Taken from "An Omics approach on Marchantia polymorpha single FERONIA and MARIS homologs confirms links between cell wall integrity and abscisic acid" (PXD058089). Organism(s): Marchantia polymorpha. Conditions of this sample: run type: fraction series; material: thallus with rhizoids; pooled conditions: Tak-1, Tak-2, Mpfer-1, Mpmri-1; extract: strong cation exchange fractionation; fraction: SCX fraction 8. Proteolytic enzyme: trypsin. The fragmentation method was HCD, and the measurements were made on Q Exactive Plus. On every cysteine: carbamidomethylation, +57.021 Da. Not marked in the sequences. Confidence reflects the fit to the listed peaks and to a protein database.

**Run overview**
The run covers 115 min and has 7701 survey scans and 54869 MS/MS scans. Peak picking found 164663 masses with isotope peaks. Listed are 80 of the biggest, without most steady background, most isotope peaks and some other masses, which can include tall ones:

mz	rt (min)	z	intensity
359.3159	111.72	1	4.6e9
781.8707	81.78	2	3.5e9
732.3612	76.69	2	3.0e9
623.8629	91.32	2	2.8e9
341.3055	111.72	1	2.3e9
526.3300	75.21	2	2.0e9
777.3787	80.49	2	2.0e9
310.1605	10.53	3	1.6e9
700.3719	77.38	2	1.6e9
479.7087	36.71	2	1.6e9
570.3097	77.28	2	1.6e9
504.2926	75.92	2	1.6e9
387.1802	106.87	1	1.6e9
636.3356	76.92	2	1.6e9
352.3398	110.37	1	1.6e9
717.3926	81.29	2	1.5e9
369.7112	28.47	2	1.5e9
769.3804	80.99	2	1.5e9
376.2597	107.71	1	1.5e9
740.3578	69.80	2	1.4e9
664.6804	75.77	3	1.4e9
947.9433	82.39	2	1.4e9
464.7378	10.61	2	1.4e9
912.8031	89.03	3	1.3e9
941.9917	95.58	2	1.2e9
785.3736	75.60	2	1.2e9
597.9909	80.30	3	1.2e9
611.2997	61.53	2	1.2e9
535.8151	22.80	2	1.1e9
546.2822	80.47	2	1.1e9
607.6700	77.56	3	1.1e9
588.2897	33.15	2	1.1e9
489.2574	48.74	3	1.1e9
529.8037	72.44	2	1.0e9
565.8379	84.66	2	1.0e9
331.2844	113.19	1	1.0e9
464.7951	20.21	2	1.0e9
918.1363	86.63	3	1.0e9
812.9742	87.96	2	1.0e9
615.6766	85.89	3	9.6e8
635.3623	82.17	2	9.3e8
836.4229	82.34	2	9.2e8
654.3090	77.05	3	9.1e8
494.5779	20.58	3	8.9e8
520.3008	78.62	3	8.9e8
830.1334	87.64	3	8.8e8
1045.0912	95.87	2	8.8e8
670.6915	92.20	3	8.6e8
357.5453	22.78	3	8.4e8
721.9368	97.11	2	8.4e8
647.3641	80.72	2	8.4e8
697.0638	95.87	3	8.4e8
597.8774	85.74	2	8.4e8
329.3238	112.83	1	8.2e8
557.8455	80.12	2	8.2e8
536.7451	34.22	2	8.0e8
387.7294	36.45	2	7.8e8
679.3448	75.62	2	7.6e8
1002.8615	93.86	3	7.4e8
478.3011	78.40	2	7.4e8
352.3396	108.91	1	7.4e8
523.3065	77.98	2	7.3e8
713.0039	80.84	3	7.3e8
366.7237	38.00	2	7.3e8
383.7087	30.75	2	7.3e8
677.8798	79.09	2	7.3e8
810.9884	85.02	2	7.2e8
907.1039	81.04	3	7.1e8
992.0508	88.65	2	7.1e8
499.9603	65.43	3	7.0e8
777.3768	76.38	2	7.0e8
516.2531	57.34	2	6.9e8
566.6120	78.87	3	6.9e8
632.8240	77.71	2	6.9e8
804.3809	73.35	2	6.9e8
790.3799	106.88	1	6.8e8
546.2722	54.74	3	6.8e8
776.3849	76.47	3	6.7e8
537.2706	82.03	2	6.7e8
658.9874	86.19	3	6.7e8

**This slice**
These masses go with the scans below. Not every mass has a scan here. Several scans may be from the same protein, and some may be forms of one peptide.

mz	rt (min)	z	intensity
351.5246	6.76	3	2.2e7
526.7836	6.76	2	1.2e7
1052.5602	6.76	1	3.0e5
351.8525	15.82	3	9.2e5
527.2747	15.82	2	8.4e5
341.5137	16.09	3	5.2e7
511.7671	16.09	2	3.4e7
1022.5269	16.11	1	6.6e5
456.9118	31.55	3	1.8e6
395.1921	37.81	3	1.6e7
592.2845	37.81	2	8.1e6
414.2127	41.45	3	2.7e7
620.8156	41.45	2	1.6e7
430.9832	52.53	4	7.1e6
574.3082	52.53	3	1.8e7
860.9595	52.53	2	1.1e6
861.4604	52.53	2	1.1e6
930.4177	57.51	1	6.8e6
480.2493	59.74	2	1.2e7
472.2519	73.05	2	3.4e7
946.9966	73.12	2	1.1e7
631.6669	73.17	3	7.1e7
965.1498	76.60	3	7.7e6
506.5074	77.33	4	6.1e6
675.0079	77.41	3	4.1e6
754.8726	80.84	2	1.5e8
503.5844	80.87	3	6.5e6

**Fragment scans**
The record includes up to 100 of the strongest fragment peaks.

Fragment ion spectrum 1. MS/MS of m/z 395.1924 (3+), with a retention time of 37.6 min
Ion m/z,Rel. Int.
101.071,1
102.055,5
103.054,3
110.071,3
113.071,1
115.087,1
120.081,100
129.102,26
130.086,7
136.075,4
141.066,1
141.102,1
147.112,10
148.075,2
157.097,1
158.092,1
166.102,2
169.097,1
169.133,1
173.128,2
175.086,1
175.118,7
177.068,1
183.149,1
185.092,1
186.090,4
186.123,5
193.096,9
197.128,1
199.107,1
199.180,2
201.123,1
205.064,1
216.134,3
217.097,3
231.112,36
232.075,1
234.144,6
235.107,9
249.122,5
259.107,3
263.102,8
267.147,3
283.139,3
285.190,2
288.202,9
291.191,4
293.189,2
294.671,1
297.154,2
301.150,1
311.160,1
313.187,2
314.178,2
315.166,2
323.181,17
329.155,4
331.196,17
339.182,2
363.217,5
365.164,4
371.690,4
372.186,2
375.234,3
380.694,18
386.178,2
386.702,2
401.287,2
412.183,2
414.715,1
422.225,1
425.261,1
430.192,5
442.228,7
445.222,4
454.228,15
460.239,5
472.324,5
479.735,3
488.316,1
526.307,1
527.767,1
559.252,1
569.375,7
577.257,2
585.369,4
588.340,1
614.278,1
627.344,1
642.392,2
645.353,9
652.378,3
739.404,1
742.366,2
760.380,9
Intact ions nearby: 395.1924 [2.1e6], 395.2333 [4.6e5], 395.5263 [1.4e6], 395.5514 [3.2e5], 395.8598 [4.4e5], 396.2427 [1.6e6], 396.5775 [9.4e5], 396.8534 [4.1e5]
Fragment matches:
y1: 147.112
y2: 234.144
y3: 331.196
y3++: 166.102
y4: 460.239
y5++: 294.671
y6: 645.353
y6++: 323.181
y7: 760.380
y7++: 380.694
y8++: 454.228
y9++: 527.767
y1-H2O: 129.102
y1-NH3: 130.086
y2-H2O: 216.134
y3-H2O: 313.187
y3-H2O++: 157.097
y4-H2O: 442.228
y6-H2O: 627.344
y6-H2O++: 314.178
y7-H2O: 742.366
y7-H2O++: 371.690
y8-H2O++: 445.222
b2-H2O: 259.107
a1: 102.055
a2: 249.122
int. PS: 185.092
int. GK: 186.123
int. FD-CO: 235.107
int. FD: 263.102
int. GKE-H2O: 297.154
int. DGK: 301.150
int. GKE: 315.166
int. DGKE: 430.192
F immonium: 120.081
Proposed peptide: EFFDGKEPSK (prob. 99%)
Source protein: Uncharacterized protein (AXG93_4324s1140, A0A176VZV9)

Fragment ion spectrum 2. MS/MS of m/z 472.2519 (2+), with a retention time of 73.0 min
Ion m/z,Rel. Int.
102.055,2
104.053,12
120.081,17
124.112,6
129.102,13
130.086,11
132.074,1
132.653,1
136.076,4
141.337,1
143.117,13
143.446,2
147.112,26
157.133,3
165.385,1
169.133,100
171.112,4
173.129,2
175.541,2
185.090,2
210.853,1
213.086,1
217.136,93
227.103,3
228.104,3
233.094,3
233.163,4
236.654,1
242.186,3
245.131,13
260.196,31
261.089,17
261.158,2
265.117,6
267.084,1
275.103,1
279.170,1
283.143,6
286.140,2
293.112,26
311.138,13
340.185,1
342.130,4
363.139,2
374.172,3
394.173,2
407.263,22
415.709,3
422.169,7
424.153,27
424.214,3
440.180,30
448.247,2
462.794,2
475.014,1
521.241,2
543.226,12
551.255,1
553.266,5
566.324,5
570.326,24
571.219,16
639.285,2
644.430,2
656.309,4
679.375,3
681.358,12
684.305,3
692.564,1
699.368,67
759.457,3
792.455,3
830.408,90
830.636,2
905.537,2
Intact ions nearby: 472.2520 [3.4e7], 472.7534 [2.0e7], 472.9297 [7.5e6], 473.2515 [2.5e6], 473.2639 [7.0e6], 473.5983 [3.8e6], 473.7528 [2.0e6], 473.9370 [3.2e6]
Fragment matches:
y1: 147.112
y2: 260.196
y3: 407.263
y4: 570.326
y5: 699.368
y6: 830.408
y6++: 415.709
b2: 245.131
b3: 374.172
b5: 684.305
y1-H2O: 129.102
y1-NH3: 130.086
y2-H2O: 242.186
y5-H2O: 681.358
a2: 217.136
a5: 656.309
int. ME-CO: 233.094
int. FI-CO: 233.163
int. ME: 261.089
int. FI: 261.158
int. EY-CO: 265.117
int. EY-H2O: 275.103
int. YF-CO: 283.143
int. EY: 293.112
int. YF: 311.138
int. EYF-H2O: 422.169
int. MEY: 424.153
int. EYF: 440.180
int. EYFI: 553.266
int. MEYF: 571.219
E immonium: 102.055
M immonium: 104.053
F immonium: 120.081
Y immonium: 136.076
Proposed peptide: IMEYFIK (prob. 99%)
Source protein: Uncharacterized protein (AXG93_4324s1140, A0A176VZV9)

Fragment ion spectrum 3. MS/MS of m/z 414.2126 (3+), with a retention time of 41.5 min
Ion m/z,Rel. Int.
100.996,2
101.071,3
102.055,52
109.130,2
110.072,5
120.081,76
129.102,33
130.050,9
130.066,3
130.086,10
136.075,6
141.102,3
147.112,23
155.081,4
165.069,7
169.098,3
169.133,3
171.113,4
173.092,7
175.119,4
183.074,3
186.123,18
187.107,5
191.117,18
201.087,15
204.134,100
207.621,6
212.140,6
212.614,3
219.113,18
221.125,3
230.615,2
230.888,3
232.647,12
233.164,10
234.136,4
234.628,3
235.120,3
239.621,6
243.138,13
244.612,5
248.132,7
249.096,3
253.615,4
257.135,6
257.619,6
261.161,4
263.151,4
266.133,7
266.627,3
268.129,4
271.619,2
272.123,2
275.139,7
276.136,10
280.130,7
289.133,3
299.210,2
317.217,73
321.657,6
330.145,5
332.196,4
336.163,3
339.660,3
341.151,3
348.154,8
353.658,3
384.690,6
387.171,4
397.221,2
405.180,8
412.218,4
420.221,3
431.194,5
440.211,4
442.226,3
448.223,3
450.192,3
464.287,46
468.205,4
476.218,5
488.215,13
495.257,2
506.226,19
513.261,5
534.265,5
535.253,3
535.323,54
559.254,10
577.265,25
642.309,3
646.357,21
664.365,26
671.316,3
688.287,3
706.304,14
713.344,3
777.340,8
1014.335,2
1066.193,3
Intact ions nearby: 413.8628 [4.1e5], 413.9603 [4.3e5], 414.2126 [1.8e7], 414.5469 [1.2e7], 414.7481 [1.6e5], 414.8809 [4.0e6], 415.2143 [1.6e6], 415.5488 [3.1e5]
Fragment matches:
y1: 147.112
y2: 204.134
y3: 317.217
y4: 464.287
y4++: 232.647
y5: 535.323
y6: 664.365
b2: 276.136
b3: 405.180
b4: 506.226
b4++: 253.615
b5: 577.265
b5++: 289.133
b6: 706.304
b6++: 353.658
b7: 777.340
y1-H2O: 129.102
y1-NH3: 130.086
y2-H2O: 186.123
y2-NH3: 187.107
y6-H2O: 646.357
b2-CH4SO: 212.140
b3-H2O: 387.171
b4-CH4SO: 442.226
b4-H2O: 488.215
b4-H2O++: 244.612
b5-CH4SO: 513.261
b5-H2O: 559.254
b5-H2O++: 280.130
b6-CH4SO: 642.309
b6-H2O: 688.287
b7-CH4SO: 713.344
int. TA-H2O: 155.081
int. LG: 171.113
int. TA: 173.092
int. AE-H2O: 183.074
int. AF-CO: 191.117
int. AE: 201.087
int. AF: 219.113
int. FL-CO: 233.164
int. FL: 261.161
int. AEA: 272.123
int. EAF-H2O: 330.145
int. AFL: 332.196
int. EAF: 348.154
E immonium: 102.055
F immonium: 120.081
Proposed peptide: M[Oxidation]KETAEAFLGK (prob. 99%)
Source protein: Uncharacterized protein (AXG93_4324s1140, A0A176VZV9)

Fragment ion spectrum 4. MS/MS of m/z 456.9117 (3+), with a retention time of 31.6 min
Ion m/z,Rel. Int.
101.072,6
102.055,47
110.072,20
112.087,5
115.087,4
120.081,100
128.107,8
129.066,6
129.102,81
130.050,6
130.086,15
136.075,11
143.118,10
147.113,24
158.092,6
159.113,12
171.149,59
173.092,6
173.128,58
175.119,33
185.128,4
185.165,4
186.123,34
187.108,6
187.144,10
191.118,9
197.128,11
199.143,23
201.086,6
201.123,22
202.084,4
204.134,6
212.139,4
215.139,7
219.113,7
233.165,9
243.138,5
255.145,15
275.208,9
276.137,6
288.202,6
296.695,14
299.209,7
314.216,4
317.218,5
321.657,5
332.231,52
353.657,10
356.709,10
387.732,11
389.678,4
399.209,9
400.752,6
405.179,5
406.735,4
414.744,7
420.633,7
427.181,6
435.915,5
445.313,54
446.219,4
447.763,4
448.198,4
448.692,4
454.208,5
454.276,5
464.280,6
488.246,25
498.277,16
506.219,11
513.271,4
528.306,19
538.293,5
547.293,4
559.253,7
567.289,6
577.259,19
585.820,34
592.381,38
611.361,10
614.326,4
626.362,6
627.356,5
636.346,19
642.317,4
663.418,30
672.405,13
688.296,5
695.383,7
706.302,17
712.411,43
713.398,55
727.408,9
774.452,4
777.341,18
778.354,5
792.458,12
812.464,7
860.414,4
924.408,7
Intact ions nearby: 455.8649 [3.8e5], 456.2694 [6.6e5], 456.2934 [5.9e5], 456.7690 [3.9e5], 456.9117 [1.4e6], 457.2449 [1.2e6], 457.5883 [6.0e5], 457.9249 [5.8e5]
Relative to scan 3, the neutral mass is about 128.10 Da heavier. Shared peaks include that scan's b2, b3, b4, b5, b6, b6++, b7 and y1. Moved by the same mass, divided by the ion's charge: scan 3's y2 to 332.231 (y3 here), y3 to 445.313 (y4 here), y4 to 592.381 (y5 here), y4++ to 296.695 (y5++ here), y5 to 663.418 (y6 here).
Fragment matches:
y1: 147.113
y2: 275.208
y3: 332.231
y4: 445.313
y5: 592.381
y5++: 296.695
y6: 663.418
y7: 792.458
y10++: 547.293
b2: 276.137
b3: 405.179
b4: 506.219
b5: 577.259
b6: 706.302
b6++: 353.657
b7: 777.341
b8: 924.408
y1-H2O: 129.102
y1-NH3: 130.086
y3-H2O: 314.216
y7-H2O: 774.452
y7-H2O++: 387.732
y10-H2O++: 538.293
b2-CH4SO: 212.139
b5-H2O: 559.253
b6-H2O: 688.296
b8-CH4SO: 860.414
int. LGK: 299.209
E immonium: 102.055
F immonium: 120.081
Proposed peptide: M[Oxidation]KETAEAFLGKK (prob. 99%)
Source protein: Uncharacterized protein (AXG93_4324s1140, A0A176VZV9)

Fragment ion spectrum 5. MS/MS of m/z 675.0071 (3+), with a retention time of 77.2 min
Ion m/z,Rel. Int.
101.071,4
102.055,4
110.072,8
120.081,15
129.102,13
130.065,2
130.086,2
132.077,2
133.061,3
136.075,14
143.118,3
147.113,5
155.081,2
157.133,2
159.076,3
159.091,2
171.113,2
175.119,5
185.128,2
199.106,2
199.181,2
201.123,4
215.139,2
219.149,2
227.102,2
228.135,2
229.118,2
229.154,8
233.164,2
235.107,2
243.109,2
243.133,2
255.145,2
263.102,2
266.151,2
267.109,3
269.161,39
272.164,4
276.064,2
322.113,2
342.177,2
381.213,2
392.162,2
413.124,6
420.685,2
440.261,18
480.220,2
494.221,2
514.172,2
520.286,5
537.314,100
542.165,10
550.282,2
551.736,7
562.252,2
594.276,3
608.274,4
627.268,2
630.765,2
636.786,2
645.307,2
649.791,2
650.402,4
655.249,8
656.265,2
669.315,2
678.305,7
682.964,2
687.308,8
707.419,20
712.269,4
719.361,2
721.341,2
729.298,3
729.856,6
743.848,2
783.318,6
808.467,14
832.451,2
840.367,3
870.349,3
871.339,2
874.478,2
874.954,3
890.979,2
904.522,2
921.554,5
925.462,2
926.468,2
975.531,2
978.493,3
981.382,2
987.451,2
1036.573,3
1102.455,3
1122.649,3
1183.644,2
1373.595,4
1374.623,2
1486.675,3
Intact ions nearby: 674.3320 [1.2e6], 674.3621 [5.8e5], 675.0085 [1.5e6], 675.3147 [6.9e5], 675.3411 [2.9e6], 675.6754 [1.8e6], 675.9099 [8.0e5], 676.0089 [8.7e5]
Fragment matches:
y1: 175.119
y4: 440.261
y5: 537.314
y5++: 269.161
y6: 650.402
y7: 707.419
y8: 808.467
y9: 921.554
y10: 1036.573
y11: 1183.644
y16++: 874.478
b2: 276.064
b3: 413.124
b4: 542.165
b5: 655.249
b6: 712.269
b7: 840.367
b7++: 420.685
b8++: 494.221
b9: 1102.455
b9++: 551.736
b10++: 608.274
b12++: 687.308
b13++: 743.848
y2-NH3: 255.145
y5-NH3: 520.286
y9-NH3: 904.522
b11-H2O++: 649.791
b12-H2O++: 678.305
a4: 514.172
int. LG-CO: 143.118
int. TG: 159.076
int. LG: 171.113
int. DL-CO: 201.123
int. LT: 215.139
int. DL: 229.118
int. FD-CO: 235.107
int. EL: 243.133
int. FD: 263.102
int. PPA: 266.151
int. HE: 267.109
E immonium: 102.055
H immonium: 110.072
F immonium: 120.081
Proposed peptide: DCHELGKFDLTGIPPAPR (prob. 99%)
Source protein: Uncharacterized protein (AXG93_4324s1140, A0A176VZV9)

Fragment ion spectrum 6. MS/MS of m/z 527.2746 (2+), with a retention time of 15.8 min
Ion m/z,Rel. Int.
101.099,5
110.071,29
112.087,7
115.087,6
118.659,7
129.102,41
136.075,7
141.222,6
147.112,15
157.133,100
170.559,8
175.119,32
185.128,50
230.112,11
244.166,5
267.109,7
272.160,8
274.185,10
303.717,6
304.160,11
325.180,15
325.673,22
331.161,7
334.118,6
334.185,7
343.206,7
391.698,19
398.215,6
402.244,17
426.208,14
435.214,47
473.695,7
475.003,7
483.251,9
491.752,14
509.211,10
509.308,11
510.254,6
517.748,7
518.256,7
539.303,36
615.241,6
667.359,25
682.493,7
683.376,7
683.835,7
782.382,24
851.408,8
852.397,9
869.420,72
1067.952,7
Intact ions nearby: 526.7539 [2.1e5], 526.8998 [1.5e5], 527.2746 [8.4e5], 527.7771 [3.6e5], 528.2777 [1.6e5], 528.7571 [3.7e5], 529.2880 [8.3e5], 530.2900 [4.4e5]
Fragment matches:
y1: 175.119
y2: 274.185
y3: 402.244
y4: 539.303
y5: 667.359
y5++: 334.185
y6: 782.382
y6++: 391.698
y7: 869.420
y7++: 435.214
y8++: 491.752
b2: 185.128
b3: 272.160
y5-NH3++: 325.673
y7-H2O: 851.408
y7-NH3: 852.397
y7-H2O++: 426.208
a2: 157.133
a3: 244.166
int. N[Deamidated]QHQ: 509.211
H immonium: 110.071
R-NH3 immonium: 112.087
Proposed peptide: ALSN[Deamidated]QHQVR (prob. 99%)
Source protein: Uncharacterized protein (AXG93_4324s1140, A0A176VZV9)

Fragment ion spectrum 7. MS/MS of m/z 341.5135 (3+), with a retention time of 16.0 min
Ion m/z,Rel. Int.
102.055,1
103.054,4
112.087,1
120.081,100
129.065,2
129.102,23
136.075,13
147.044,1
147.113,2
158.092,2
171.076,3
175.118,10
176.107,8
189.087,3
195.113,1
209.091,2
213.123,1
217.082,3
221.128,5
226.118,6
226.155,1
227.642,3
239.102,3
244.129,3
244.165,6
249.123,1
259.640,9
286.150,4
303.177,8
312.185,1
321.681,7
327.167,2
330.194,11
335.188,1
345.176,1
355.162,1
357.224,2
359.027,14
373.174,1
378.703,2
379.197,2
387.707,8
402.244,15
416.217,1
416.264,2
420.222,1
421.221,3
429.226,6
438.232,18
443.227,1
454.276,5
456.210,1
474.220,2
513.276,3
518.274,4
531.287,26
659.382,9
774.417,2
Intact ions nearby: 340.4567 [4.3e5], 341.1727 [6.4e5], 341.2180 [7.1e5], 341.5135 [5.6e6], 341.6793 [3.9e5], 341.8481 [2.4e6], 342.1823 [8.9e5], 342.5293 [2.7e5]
Fragment matches:
y1: 175.118
y2: 303.177
y3: 402.244
y4: 531.287
y5: 659.382
y5++: 330.194
y6++: 387.707
y7++: 438.232
b2: 249.123
y1-NH3: 158.092
y2-NH3: 286.150
y4-H2O: 513.276
y5-NH3++: 321.681
y6-H2O++: 378.703
y6-NH3++: 379.197
y7-H2O++: 429.226
a2: 221.128
int. TD-CO: 189.087
int. TD: 217.082
int. DK: 244.129
int. TDK-H2O: 327.167
int. TDK: 345.176
int. DKE-H2O: 355.162
int. DKE: 373.174
int. TDKE: 474.220
E immonium: 102.055
R-NH3 immonium: 112.087
F immonium: 120.081
Proposed peptide: FTDKEVQR (prob. 99%)
Source protein: Uncharacterized protein (AXG93_4324s1140, A0A176VZV9)

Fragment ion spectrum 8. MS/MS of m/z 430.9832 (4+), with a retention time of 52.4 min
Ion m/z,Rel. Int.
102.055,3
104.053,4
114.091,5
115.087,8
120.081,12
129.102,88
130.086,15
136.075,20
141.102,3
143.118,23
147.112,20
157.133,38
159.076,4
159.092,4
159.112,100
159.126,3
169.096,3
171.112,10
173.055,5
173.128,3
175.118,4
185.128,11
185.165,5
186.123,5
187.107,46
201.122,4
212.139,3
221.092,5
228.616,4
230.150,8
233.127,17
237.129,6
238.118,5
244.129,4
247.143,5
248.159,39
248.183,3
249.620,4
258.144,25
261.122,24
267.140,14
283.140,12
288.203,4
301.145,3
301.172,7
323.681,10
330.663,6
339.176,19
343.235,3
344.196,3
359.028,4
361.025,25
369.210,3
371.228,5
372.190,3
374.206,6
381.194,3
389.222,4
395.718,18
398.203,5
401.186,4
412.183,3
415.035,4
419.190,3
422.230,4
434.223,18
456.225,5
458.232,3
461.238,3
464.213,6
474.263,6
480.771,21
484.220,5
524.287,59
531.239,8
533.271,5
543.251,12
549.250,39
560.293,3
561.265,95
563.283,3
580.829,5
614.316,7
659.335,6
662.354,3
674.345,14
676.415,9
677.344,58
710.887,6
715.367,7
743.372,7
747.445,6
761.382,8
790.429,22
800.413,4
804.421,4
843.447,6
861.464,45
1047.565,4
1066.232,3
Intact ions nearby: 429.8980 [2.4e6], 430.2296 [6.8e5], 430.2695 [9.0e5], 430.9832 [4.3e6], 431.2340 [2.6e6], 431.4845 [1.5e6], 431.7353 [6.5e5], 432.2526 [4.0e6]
Fragment matches:
y1: 147.112
y2: 248.159
y4: 434.223
y5: 549.250
y6: 677.344
y6++: 339.176
y7: 790.429
y7++: 395.718
y8: 861.464
y9++: 480.771
y10: 1047.565
y10++: 524.287
y11++: 580.829
y12++: 662.354
y13++: 710.887
y13+++: 474.263
b2: 173.055
b4: 398.203
b5: 561.265
b6: 674.345
b7: 761.382
b7++: 381.194
y1-H2O: 129.102
y1-NH3: 130.086
y2-H2O: 230.150
y5-H2O: 531.239
y6-H2O: 659.335
y6-NH3++: 330.663
y8-H2O: 843.447
y8-H2O++: 422.230
b3-H2O: 283.140
b5-H2O: 543.251
b7-H2O: 743.372
b7-H2O++: 372.190
a5: 533.271
int. VA-CO: 143.118
int. AI-CO: 157.133
int. SV-CO: 159.112
int. SV-H2O: 169.096
int. VA: 171.112
int. IS-CO: 173.128
int. AI: 185.128
int. GK: 186.123
int. SV: 187.107
int. IS: 201.122
int. PY-CO: 233.127
int. KD: 244.129
int. SVA: 258.144
int. PY: 261.122
int. ISVA: 371.228
int. PYI: 374.206
int. PYIS: 461.238
E immonium: 102.055
Y immonium: 136.075
Proposed peptide: DGKPYISVAIKDGETK (prob. 99%)
Source protein: Uncharacterized protein (AXG93_4324s1140, A0A176VZV9)

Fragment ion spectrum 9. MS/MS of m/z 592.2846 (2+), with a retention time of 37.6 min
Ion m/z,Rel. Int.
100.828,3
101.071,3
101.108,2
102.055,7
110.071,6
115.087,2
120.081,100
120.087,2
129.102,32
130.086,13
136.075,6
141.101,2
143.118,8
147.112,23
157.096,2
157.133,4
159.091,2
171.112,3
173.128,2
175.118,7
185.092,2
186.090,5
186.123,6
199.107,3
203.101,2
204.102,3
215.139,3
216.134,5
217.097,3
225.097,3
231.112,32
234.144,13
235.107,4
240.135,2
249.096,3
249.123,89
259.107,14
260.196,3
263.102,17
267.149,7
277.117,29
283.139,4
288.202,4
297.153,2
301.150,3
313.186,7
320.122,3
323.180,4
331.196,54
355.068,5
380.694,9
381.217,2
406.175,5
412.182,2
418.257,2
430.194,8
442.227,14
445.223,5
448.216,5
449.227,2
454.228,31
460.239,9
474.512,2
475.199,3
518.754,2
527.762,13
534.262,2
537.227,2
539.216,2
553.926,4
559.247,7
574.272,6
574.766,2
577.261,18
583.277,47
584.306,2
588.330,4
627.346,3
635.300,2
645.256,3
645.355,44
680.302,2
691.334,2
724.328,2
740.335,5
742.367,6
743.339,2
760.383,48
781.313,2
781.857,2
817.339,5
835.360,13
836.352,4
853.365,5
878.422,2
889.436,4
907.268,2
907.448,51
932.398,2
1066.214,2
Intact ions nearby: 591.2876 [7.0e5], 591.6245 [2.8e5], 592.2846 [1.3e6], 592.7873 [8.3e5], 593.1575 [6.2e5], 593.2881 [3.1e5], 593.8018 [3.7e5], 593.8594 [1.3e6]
Same neutral mass as scan 1, at another charge and at about the same time. The peaks in common include that scan's y3, y4, y6, y6++, y7, y7++, y8++ and y9++.
Fragment matches:
y1: 147.112
y2: 234.144
y3: 331.196
y4: 460.239
y5: 588.330
y6: 645.355
y6++: 323.180
y7: 760.383
y7++: 380.694
y8: 907.448
y8++: 454.228
y9++: 527.762
b2: 277.117
b4: 539.216
b6: 724.328
b7: 853.365
y1-H2O: 129.102
y1-NH3: 130.086
y2-H2O: 216.134
y3-H2O: 313.186
y4-H2O: 442.227
y6-H2O: 627.346
y7-H2O: 742.367
y8-H2O: 889.436
y8-H2O++: 445.223
y9-H2O++: 518.754
b2-H2O: 259.107
b3-H2O: 406.175
b7-H2O: 835.360
a1: 102.055
a2: 249.123
precursor-H2O++: 583.277
int. PS-CO: 157.096
int. PS: 185.092
int. GK: 186.123
int. FD-CO: 235.107
int. FD: 263.102
int. DGK: 301.150
int. FDG: 320.122
int. DGKE: 430.194
int. FDGK: 448.216
K immonium: 101.108
F immonium: 120.081
Proposed peptide: EFFDGKEPSK (prob. 99%)
Source protein: Uncharacterized protein (AXG93_4324s1140, A0A176VZV9)

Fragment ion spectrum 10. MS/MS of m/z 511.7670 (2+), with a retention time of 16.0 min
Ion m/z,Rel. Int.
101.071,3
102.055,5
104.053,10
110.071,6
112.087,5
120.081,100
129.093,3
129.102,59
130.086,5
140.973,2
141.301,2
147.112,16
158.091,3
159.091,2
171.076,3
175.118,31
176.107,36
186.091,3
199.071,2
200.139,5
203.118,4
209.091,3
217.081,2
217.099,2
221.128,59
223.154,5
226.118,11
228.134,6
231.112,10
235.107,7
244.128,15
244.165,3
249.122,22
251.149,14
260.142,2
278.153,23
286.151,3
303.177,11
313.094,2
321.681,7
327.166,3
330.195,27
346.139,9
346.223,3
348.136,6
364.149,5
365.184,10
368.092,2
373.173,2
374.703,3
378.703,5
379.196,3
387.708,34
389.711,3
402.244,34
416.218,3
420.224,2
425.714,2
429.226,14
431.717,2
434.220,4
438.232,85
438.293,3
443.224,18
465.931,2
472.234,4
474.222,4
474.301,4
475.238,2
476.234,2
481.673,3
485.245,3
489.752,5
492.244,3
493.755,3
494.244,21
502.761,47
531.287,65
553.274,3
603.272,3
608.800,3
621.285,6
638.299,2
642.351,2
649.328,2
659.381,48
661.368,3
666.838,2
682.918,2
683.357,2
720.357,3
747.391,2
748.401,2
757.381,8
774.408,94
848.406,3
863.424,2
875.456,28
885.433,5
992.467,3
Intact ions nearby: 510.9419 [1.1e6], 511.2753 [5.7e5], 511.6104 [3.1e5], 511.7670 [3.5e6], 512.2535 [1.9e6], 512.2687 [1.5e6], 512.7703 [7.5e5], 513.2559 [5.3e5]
The same neutral mass as scan 7, at another charge and at about the same time. Shared peaks include that scan's y1, y2, y3, y4, y5, y5++, y6++ and y7++.
Fragment matches:
y1: 175.118
y2: 303.177
y3: 402.244
y4: 531.287
y5: 659.381
y5++: 330.195
y6: 774.408
y6++: 387.708
y7: 875.456
y7++: 438.232
b2: 249.122
b3: 364.149
b4: 492.244
b5: 621.285
b6: 720.357
b7: 848.406
y1-NH3: 158.091
y2-NH3: 286.151
y5-NH3: 642.351
y5-NH3++: 321.681
y6-NH3: 757.381
y6-H2O++: 378.703
y6-NH3++: 379.196
y7-H2O++: 429.226
b2-H2O: 231.112
b3-H2O: 346.139
b5-H2O: 603.272
a2: 221.128
precursor-H2O++: 502.761
int. TD-H2O: 199.071
int. VQ-CO: 200.139
int. TD: 217.081
int. VQ: 228.134
int. DK: 244.128
int. DKE: 373.173
Q immonium: 101.071
E immonium: 102.055
R-NH3 immonium: 112.087
F immonium: 120.081
Proposed peptide: FTDKEVQR (prob. 99%)
Source protein: Uncharacterized protein (AXG93_4324s1140, A0A176VZV9)

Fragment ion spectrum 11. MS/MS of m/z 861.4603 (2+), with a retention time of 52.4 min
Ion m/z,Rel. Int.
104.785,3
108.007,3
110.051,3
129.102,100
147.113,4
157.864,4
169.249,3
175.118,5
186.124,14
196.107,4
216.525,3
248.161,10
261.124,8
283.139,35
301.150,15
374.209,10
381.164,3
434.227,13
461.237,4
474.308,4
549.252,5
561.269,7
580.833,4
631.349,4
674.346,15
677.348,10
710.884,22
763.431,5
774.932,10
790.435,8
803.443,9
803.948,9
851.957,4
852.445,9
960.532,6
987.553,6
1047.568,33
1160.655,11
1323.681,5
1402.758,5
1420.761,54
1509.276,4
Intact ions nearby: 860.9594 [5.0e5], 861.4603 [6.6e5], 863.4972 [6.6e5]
Fragment matches:
y1: 147.113
y2: 248.161
y4: 434.227
y5: 549.252
y6: 677.348
y7: 790.435
y9: 960.532
y10: 1047.568
y11: 1160.655
y11++: 580.833
y13: 1420.761
y13++: 710.884
y14++: 774.932
y15++: 803.443
b3: 301.150
b5: 561.269
b6: 674.346
y1-H2O: 129.102
y13-H2O: 1402.758
b3-H2O: 283.139
precursor-H2O++: 851.957
precursor-NH3++: 852.445
int. GK: 186.124
int. PY: 261.124
int. PYI: 374.209
int. PYIS: 461.237
int. PYISVA: 631.349
y15++ 13C: 803.948
Proposed peptide: DGKPYISVAIKDGETK via the M+1 peak (prob. 99%)
Source protein: Uncharacterized protein (AXG93_4324s1140, A0A176VZV9)

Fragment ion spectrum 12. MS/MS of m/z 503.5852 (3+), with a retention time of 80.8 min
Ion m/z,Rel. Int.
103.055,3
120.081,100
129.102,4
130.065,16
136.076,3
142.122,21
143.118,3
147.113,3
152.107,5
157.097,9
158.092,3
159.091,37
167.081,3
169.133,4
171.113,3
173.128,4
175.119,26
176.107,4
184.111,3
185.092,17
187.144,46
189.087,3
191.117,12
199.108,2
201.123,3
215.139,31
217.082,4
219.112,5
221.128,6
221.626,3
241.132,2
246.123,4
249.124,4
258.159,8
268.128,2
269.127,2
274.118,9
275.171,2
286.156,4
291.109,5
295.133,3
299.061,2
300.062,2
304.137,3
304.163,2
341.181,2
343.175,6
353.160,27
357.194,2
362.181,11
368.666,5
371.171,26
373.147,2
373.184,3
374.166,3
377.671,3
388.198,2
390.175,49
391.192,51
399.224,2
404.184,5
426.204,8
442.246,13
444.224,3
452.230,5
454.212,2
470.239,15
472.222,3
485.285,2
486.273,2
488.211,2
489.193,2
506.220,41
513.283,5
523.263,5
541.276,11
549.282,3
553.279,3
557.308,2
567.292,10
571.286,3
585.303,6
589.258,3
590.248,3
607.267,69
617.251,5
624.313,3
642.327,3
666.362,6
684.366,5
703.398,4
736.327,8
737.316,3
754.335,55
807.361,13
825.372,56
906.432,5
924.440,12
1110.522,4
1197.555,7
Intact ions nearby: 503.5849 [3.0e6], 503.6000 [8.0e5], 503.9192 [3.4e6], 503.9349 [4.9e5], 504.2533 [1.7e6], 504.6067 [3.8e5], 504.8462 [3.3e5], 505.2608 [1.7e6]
Fragment matches:
y1: 175.119
y2: 304.163
y3: 391.192
y4: 506.220
y5: 607.267
y5++: 304.137
y6: 754.335
y6++: 377.671
y7: 825.372
y8: 924.440
y9: 1110.522
y10: 1197.555
b2: 215.139
b4: 399.224
b5: 585.303
b6: 684.366
y1-NH3: 158.092
y3-H2O: 373.184
y3-NH3: 374.166
y4-H2O: 488.211
y4-NH3: 489.193
y5-H2O: 589.258
y5-H2O++: 295.133
y6-H2O: 736.327
y6-NH3: 737.316
y6-H2O++: 368.666
y7-H2O: 807.361
y7-H2O++: 404.184
y8-H2O: 906.432
y8-NH3++: 454.212
b5-H2O: 567.292
b6-H2O: 666.362
a2: 187.144
a5: 557.308
int. VA-CO: 143.118
int. PS-CO: 157.097
int. PS-H2O: 167.081
int. VA: 171.113
int. PS: 185.092
int. TD-CO: 189.087
int. AF-CO: 191.117
int. TP: 199.108
int. TD: 217.082
int. AF: 219.112
int. FT-CO: 221.128
int. SW-CO: 246.123
int. FT: 249.124
int. WV-CO: 258.159
int. SW: 274.118
int. WV: 286.156
int. PSW-H2O: 353.160
int. WVA: 357.194
int. PSW: 371.171
int. SWVA: 444.224
int. PSWV: 470.239
int. TPSW: 472.222
int. PSWVA: 541.276
F immonium: 120.081
W immonium: 159.091
Proposed peptide: ITPSWVAFTDSER (prob. 99%)
Source protein: Uncharacterized protein (AXG93_4324s1140, A0A176VZV9)

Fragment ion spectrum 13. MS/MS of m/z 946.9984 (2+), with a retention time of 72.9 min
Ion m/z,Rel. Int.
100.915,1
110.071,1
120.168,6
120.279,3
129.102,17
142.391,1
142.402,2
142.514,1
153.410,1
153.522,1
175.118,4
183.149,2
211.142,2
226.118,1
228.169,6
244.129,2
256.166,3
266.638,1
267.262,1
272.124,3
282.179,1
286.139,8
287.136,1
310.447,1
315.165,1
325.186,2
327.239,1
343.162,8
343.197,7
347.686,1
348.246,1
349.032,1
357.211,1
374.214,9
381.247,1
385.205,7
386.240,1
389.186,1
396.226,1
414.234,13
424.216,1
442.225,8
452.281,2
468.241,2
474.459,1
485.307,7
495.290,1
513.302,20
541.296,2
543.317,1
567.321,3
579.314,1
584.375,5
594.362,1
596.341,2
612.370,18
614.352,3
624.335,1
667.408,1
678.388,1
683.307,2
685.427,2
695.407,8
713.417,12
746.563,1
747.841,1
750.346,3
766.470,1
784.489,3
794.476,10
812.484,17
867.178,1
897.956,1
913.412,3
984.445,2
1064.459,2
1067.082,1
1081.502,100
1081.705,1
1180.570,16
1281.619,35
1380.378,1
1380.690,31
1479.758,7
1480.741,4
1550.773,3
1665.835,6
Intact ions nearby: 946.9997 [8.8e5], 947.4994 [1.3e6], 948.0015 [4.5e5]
Fragment matches:
y1: 175.118
y3: 374.214
y6: 750.346
y7: 913.412
y8: 984.445
y9: 1081.502
y10: 1180.570
y11: 1281.619
y12: 1380.690
y13: 1479.758
b2: 228.169
b3: 343.197
b4: 414.234
b5: 513.302
b6: 612.370
b7: 713.417
b8: 812.484
b2-NH3: 211.142
b3-H2O: 325.186
b4-H2O: 396.226
b5-H2O: 495.290
b6-H2O: 594.362
b7-H2O: 695.407
b8-H2O: 794.476
a4: 386.240
a5: 485.307
a6: 584.375
a7: 685.427
a8: 784.489
int. KD: 244.129
int. DAV: 286.139
int. KDA: 315.165
int. DAVV: 385.205
Proposed peptide: VKDAVVTVPAYFNDAQR (prob. 99%)
Source protein: Uncharacterized protein (AXG93_4324s1140, A0A176VZV9)

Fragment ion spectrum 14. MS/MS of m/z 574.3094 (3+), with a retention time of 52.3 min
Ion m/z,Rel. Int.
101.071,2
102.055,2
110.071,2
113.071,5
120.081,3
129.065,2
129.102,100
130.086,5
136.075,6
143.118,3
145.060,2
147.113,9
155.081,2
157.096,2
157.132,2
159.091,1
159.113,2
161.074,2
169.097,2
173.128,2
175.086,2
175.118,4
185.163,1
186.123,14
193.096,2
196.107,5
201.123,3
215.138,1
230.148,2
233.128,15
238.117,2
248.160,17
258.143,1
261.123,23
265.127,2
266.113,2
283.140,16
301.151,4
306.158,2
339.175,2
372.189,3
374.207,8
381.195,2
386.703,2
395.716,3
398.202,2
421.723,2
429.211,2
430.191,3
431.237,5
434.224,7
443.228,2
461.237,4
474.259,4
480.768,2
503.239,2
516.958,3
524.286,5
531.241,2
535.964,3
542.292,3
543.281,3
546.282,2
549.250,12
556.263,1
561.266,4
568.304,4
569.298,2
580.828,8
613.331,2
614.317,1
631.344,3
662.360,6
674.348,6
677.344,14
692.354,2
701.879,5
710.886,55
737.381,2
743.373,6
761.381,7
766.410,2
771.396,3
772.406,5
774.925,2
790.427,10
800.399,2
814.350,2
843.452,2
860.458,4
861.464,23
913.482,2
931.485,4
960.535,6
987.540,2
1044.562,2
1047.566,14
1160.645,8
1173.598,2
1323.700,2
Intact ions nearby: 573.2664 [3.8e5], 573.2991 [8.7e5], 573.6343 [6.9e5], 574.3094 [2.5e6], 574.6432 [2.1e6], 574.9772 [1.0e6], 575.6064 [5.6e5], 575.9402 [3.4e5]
Same neutral mass as scan 8, in a different charge state and at about the same time. The peaks in common include that scan's y8, y9++, y10, y10++, y11++, y12++, y13++ and y13+++.
Fragment matches:
y1: 147.113
y2: 248.160
y4: 434.224
y5: 549.250
y6: 677.344
y6++: 339.175
y7: 790.427
y7++: 395.716
y8: 861.464
y8++: 431.237
y9: 960.535
y9++: 480.768
y10: 1047.566
y10++: 524.286
y11: 1160.645
y11++: 580.828
y12: 1323.700
y12++: 662.360
y13++: 710.886
y13+++: 474.259
y14+++: 516.958
y15+++: 535.964
b3: 301.151
b4: 398.202
b5: 561.266
b6: 674.348
b7: 761.381
b7++: 381.195
b9: 931.485
b10: 1044.562
b14++: 737.381
y1-H2O: 129.102
y1-NH3: 130.086
y2-H2O: 230.148
y5-H2O: 531.241
y8-H2O: 843.452
y13-H2O++: 701.879
b3-H2O: 283.140
b7-H2O: 743.373
b7-H2O++: 372.189
b8-H2O++: 421.723
b9-H2O: 913.482
a2: 145.060
precursor-H2O+++: 568.304
int. IS-CO: 173.128
int. GK: 186.123
int. IS: 201.123
int. PY-CO: 233.128
int. SVA: 258.143
int. PY: 261.123
int. PYI: 374.207
int. KDGE: 430.191
int. PYIS: 461.237
int. PYISVA: 631.344
E immonium: 102.055
Y immonium: 136.075
Proposed peptide: DGKPYISVAIKDGETK (prob. 99%)
Source protein: Uncharacterized protein (AXG93_4324s1140, A0A176VZV9)

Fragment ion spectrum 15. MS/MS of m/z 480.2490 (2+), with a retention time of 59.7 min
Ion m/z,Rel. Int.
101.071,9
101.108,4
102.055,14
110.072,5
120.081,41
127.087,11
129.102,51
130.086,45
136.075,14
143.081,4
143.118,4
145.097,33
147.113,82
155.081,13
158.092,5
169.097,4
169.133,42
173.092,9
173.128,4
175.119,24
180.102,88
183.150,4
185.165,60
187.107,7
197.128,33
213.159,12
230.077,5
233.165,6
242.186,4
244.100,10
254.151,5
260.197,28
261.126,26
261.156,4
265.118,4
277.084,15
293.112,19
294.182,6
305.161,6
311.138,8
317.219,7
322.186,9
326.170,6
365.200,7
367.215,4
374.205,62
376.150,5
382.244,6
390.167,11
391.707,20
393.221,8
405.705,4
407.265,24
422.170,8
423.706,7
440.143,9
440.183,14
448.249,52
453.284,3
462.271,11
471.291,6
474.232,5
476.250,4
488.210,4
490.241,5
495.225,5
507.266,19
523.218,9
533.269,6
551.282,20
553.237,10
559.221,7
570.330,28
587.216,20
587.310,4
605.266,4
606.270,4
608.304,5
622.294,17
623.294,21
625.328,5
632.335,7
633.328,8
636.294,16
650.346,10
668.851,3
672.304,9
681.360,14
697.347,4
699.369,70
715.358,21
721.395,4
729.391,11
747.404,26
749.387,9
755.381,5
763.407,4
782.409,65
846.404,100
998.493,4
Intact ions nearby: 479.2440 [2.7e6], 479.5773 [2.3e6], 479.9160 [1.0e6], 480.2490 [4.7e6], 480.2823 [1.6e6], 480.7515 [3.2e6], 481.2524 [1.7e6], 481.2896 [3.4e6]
Against scan 2, the neutral mass is about 15.99 Da heavier. Shared peaks include scan 2's y1, y2, y3, y4 and y5. Moved by the same mass, divided by the ion's charge: scan 2's b2 to 261.126, b3 to 390.167, y6 to 846.404, y6++ to 423.706.
Fragment matches:
y1: 147.113
y2: 260.197
y3: 407.265
y4: 570.330
y5: 699.369
y6: 846.404
y6++: 423.706
b2: 261.126
b3: 390.167
b4: 553.237
y1-H2O: 129.102
y1-NH3: 130.086
y2-H2O: 242.186
y5-H2O: 681.360
y6-CH4SO: 782.409
y6-CH4SO++: 391.707
b2-CH4SO: 197.128
b3-CH4SO: 326.170
b6-CH4SO: 749.387
precursor-CH4SO++: 448.249
int. EYF-H2O: 422.170
int. EYF: 440.183
int. M[Oxidation]EYF: 587.216
K immonium: 101.108
E immonium: 102.055
F immonium: 120.081
Y immonium: 136.075
Proposed peptide: IM[Oxidation]EYFIK (prob. 99%)
Source protein: Uncharacterized protein (AXG93_4324s1140, A0A176VZV9)

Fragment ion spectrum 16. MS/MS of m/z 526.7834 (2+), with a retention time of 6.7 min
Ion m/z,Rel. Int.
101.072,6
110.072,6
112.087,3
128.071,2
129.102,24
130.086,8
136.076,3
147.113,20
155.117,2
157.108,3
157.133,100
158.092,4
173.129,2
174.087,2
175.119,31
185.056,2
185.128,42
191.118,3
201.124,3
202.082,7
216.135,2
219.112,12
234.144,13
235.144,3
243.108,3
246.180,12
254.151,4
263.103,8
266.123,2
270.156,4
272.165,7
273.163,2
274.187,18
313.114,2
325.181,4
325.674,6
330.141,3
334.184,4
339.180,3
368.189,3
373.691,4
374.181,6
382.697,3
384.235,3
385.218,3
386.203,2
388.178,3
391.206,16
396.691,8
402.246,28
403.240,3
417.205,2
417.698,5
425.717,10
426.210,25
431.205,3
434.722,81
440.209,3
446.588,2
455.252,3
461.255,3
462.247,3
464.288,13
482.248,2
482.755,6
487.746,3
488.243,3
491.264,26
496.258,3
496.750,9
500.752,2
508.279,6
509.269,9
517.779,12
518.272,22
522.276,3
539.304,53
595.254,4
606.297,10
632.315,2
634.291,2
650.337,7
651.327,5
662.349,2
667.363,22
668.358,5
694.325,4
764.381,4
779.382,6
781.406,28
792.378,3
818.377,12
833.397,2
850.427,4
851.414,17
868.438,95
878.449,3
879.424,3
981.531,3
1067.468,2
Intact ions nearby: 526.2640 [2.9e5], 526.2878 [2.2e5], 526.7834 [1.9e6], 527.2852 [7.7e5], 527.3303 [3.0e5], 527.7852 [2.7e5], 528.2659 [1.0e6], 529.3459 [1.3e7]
Relative to scan 6, this peptide measures about 0.98 Da lighter. Shared peaks include that scan's b2, y1, y2, y3, y4, y5 and y5++. Shifted by that mass, divided by the ion's charge: scan 6's y6 to 781.406, y6++ to 391.206, y7 to 868.438, y7++ to 434.722, y8++ to 491.264.
Fragment matches:
y1: 175.119
y2: 274.187
y3: 402.246
y4: 539.304
y4++: 270.156
y5: 667.363
y5++: 334.184
y6: 781.406
y6++: 391.206
y7: 868.438
y7++: 434.722
y8++: 491.264
b2: 185.128
b4: 386.203
b6: 651.327
b7: 779.382
b8: 878.449
y1-H2O: 157.108
y1-NH3: 158.092
y3-H2O: 384.235
y3-NH3: 385.218
y4-NH3: 522.276
y5-NH3: 650.337
y5-NH3++: 325.674
y6-NH3: 764.381
y6-NH3++: 382.697
y7-H2O: 850.427
y7-NH3: 851.414
y7-H2O++: 425.717
y7-NH3++: 426.210
y8-NH3++: 482.755
b3-H2O: 254.151
b4-H2O: 368.189
b6-NH3: 634.291
a2: 157.133
precursor-H2O++: 517.779
precursor-NH3++: 518.272
int. LS-CO: 173.129
int. SN-CO: 174.087
int. LS: 201.124
int. SN: 202.082
int. NQ: 243.108
int. QH: 266.123
int. SNQ: 330.141
Q immonium: 101.072
H immonium: 110.072
R-NH3 immonium: 112.087
Proposed peptide: ALSNQHQVR (prob. 99%)
Source protein: Uncharacterized protein (AXG93_4324s1140, A0A176VZV9)

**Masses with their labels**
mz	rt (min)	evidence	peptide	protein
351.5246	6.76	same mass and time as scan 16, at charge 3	ALSNQHQVR	Uncharacterized protein (A0A176VZV9)
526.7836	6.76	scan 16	ALSNQHQVR	Uncharacterized protein (A0A176VZV9)
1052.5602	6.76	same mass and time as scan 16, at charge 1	ALSNQHQVR	Uncharacterized protein (A0A176VZV9)
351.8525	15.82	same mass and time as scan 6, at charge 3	ALSN[Deamidated]QHQVR	Uncharacterized protein (A0A176VZV9)
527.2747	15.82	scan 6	ALSN[Deamidated]QHQVR	Uncharacterized protein (A0A176VZV9)
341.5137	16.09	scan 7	FTDKEVQR	Uncharacterized protein (A0A176VZV9)
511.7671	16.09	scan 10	FTDKEVQR	Uncharacterized protein (A0A176VZV9)
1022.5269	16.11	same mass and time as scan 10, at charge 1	FTDKEVQR	Uncharacterized protein (A0A176VZV9)
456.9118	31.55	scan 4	M[Oxidation]KETAEAFLGKK	Uncharacterized protein (A0A176VZV9)
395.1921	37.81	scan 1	EFFDGKEPSK	Uncharacterized protein (A0A176VZV9)
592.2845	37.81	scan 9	EFFDGKEPSK	Uncharacterized protein (A0A176VZV9)
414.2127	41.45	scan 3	M[Oxidation]KETAEAFLGK	Uncharacterized protein (A0A176VZV9)
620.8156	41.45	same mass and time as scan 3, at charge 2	M[Oxidation]KETAEAFLGK	Uncharacterized protein (A0A176VZV9)
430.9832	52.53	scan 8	DGKPYISVAIKDGETK	Uncharacterized protein (A0A176VZV9)
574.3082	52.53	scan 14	DGKPYISVAIKDGETK	Uncharacterized protein (A0A176VZV9)
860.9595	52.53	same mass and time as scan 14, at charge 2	DGKPYISVAIKDGETK	Uncharacterized protein (A0A176VZV9)
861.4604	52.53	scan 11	DGKPYISVAIKDGETK via the M+1 peak	Uncharacterized protein (A0A176VZV9)
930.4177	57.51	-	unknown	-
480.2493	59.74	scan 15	IM[Oxidation]EYFIK	Uncharacterized protein (A0A176VZV9)
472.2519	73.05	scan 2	IMEYFIK	Uncharacterized protein (A0A176VZV9)
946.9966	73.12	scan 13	VKDAVVTVPAYFNDAQR	Uncharacterized protein (A0A176VZV9)
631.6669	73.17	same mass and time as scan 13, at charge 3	VKDAVVTVPAYFNDAQR	Uncharacterized protein (A0A176VZV9)
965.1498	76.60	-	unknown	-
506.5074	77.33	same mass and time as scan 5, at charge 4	DCHELGKFDLTGIPPAPR	Uncharacterized protein (A0A176VZV9)
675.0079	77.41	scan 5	DCHELGKFDLTGIPPAPR	Uncharacterized protein (A0A176VZV9)
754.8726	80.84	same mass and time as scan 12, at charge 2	ITPSWVAFTDSER	Uncharacterized protein (A0A176VZV9)
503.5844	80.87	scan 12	ITPSWVAFTDSER	Uncharacterized protein (A0A176VZV9)

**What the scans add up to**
- Scans 1, 2, 3, 4, 5, 6, 7, 8, 9, 10, 11, 12, 13, 14, 15 and 16: 10 peptides of Uncharacterized protein (AXG93_4324s1140, A0A176VZV9). These scans cover residues 63-75, 104-111, 124-139, 154-182, 263-269, 299-307, 378-387 and 478-495 of its 659 residues.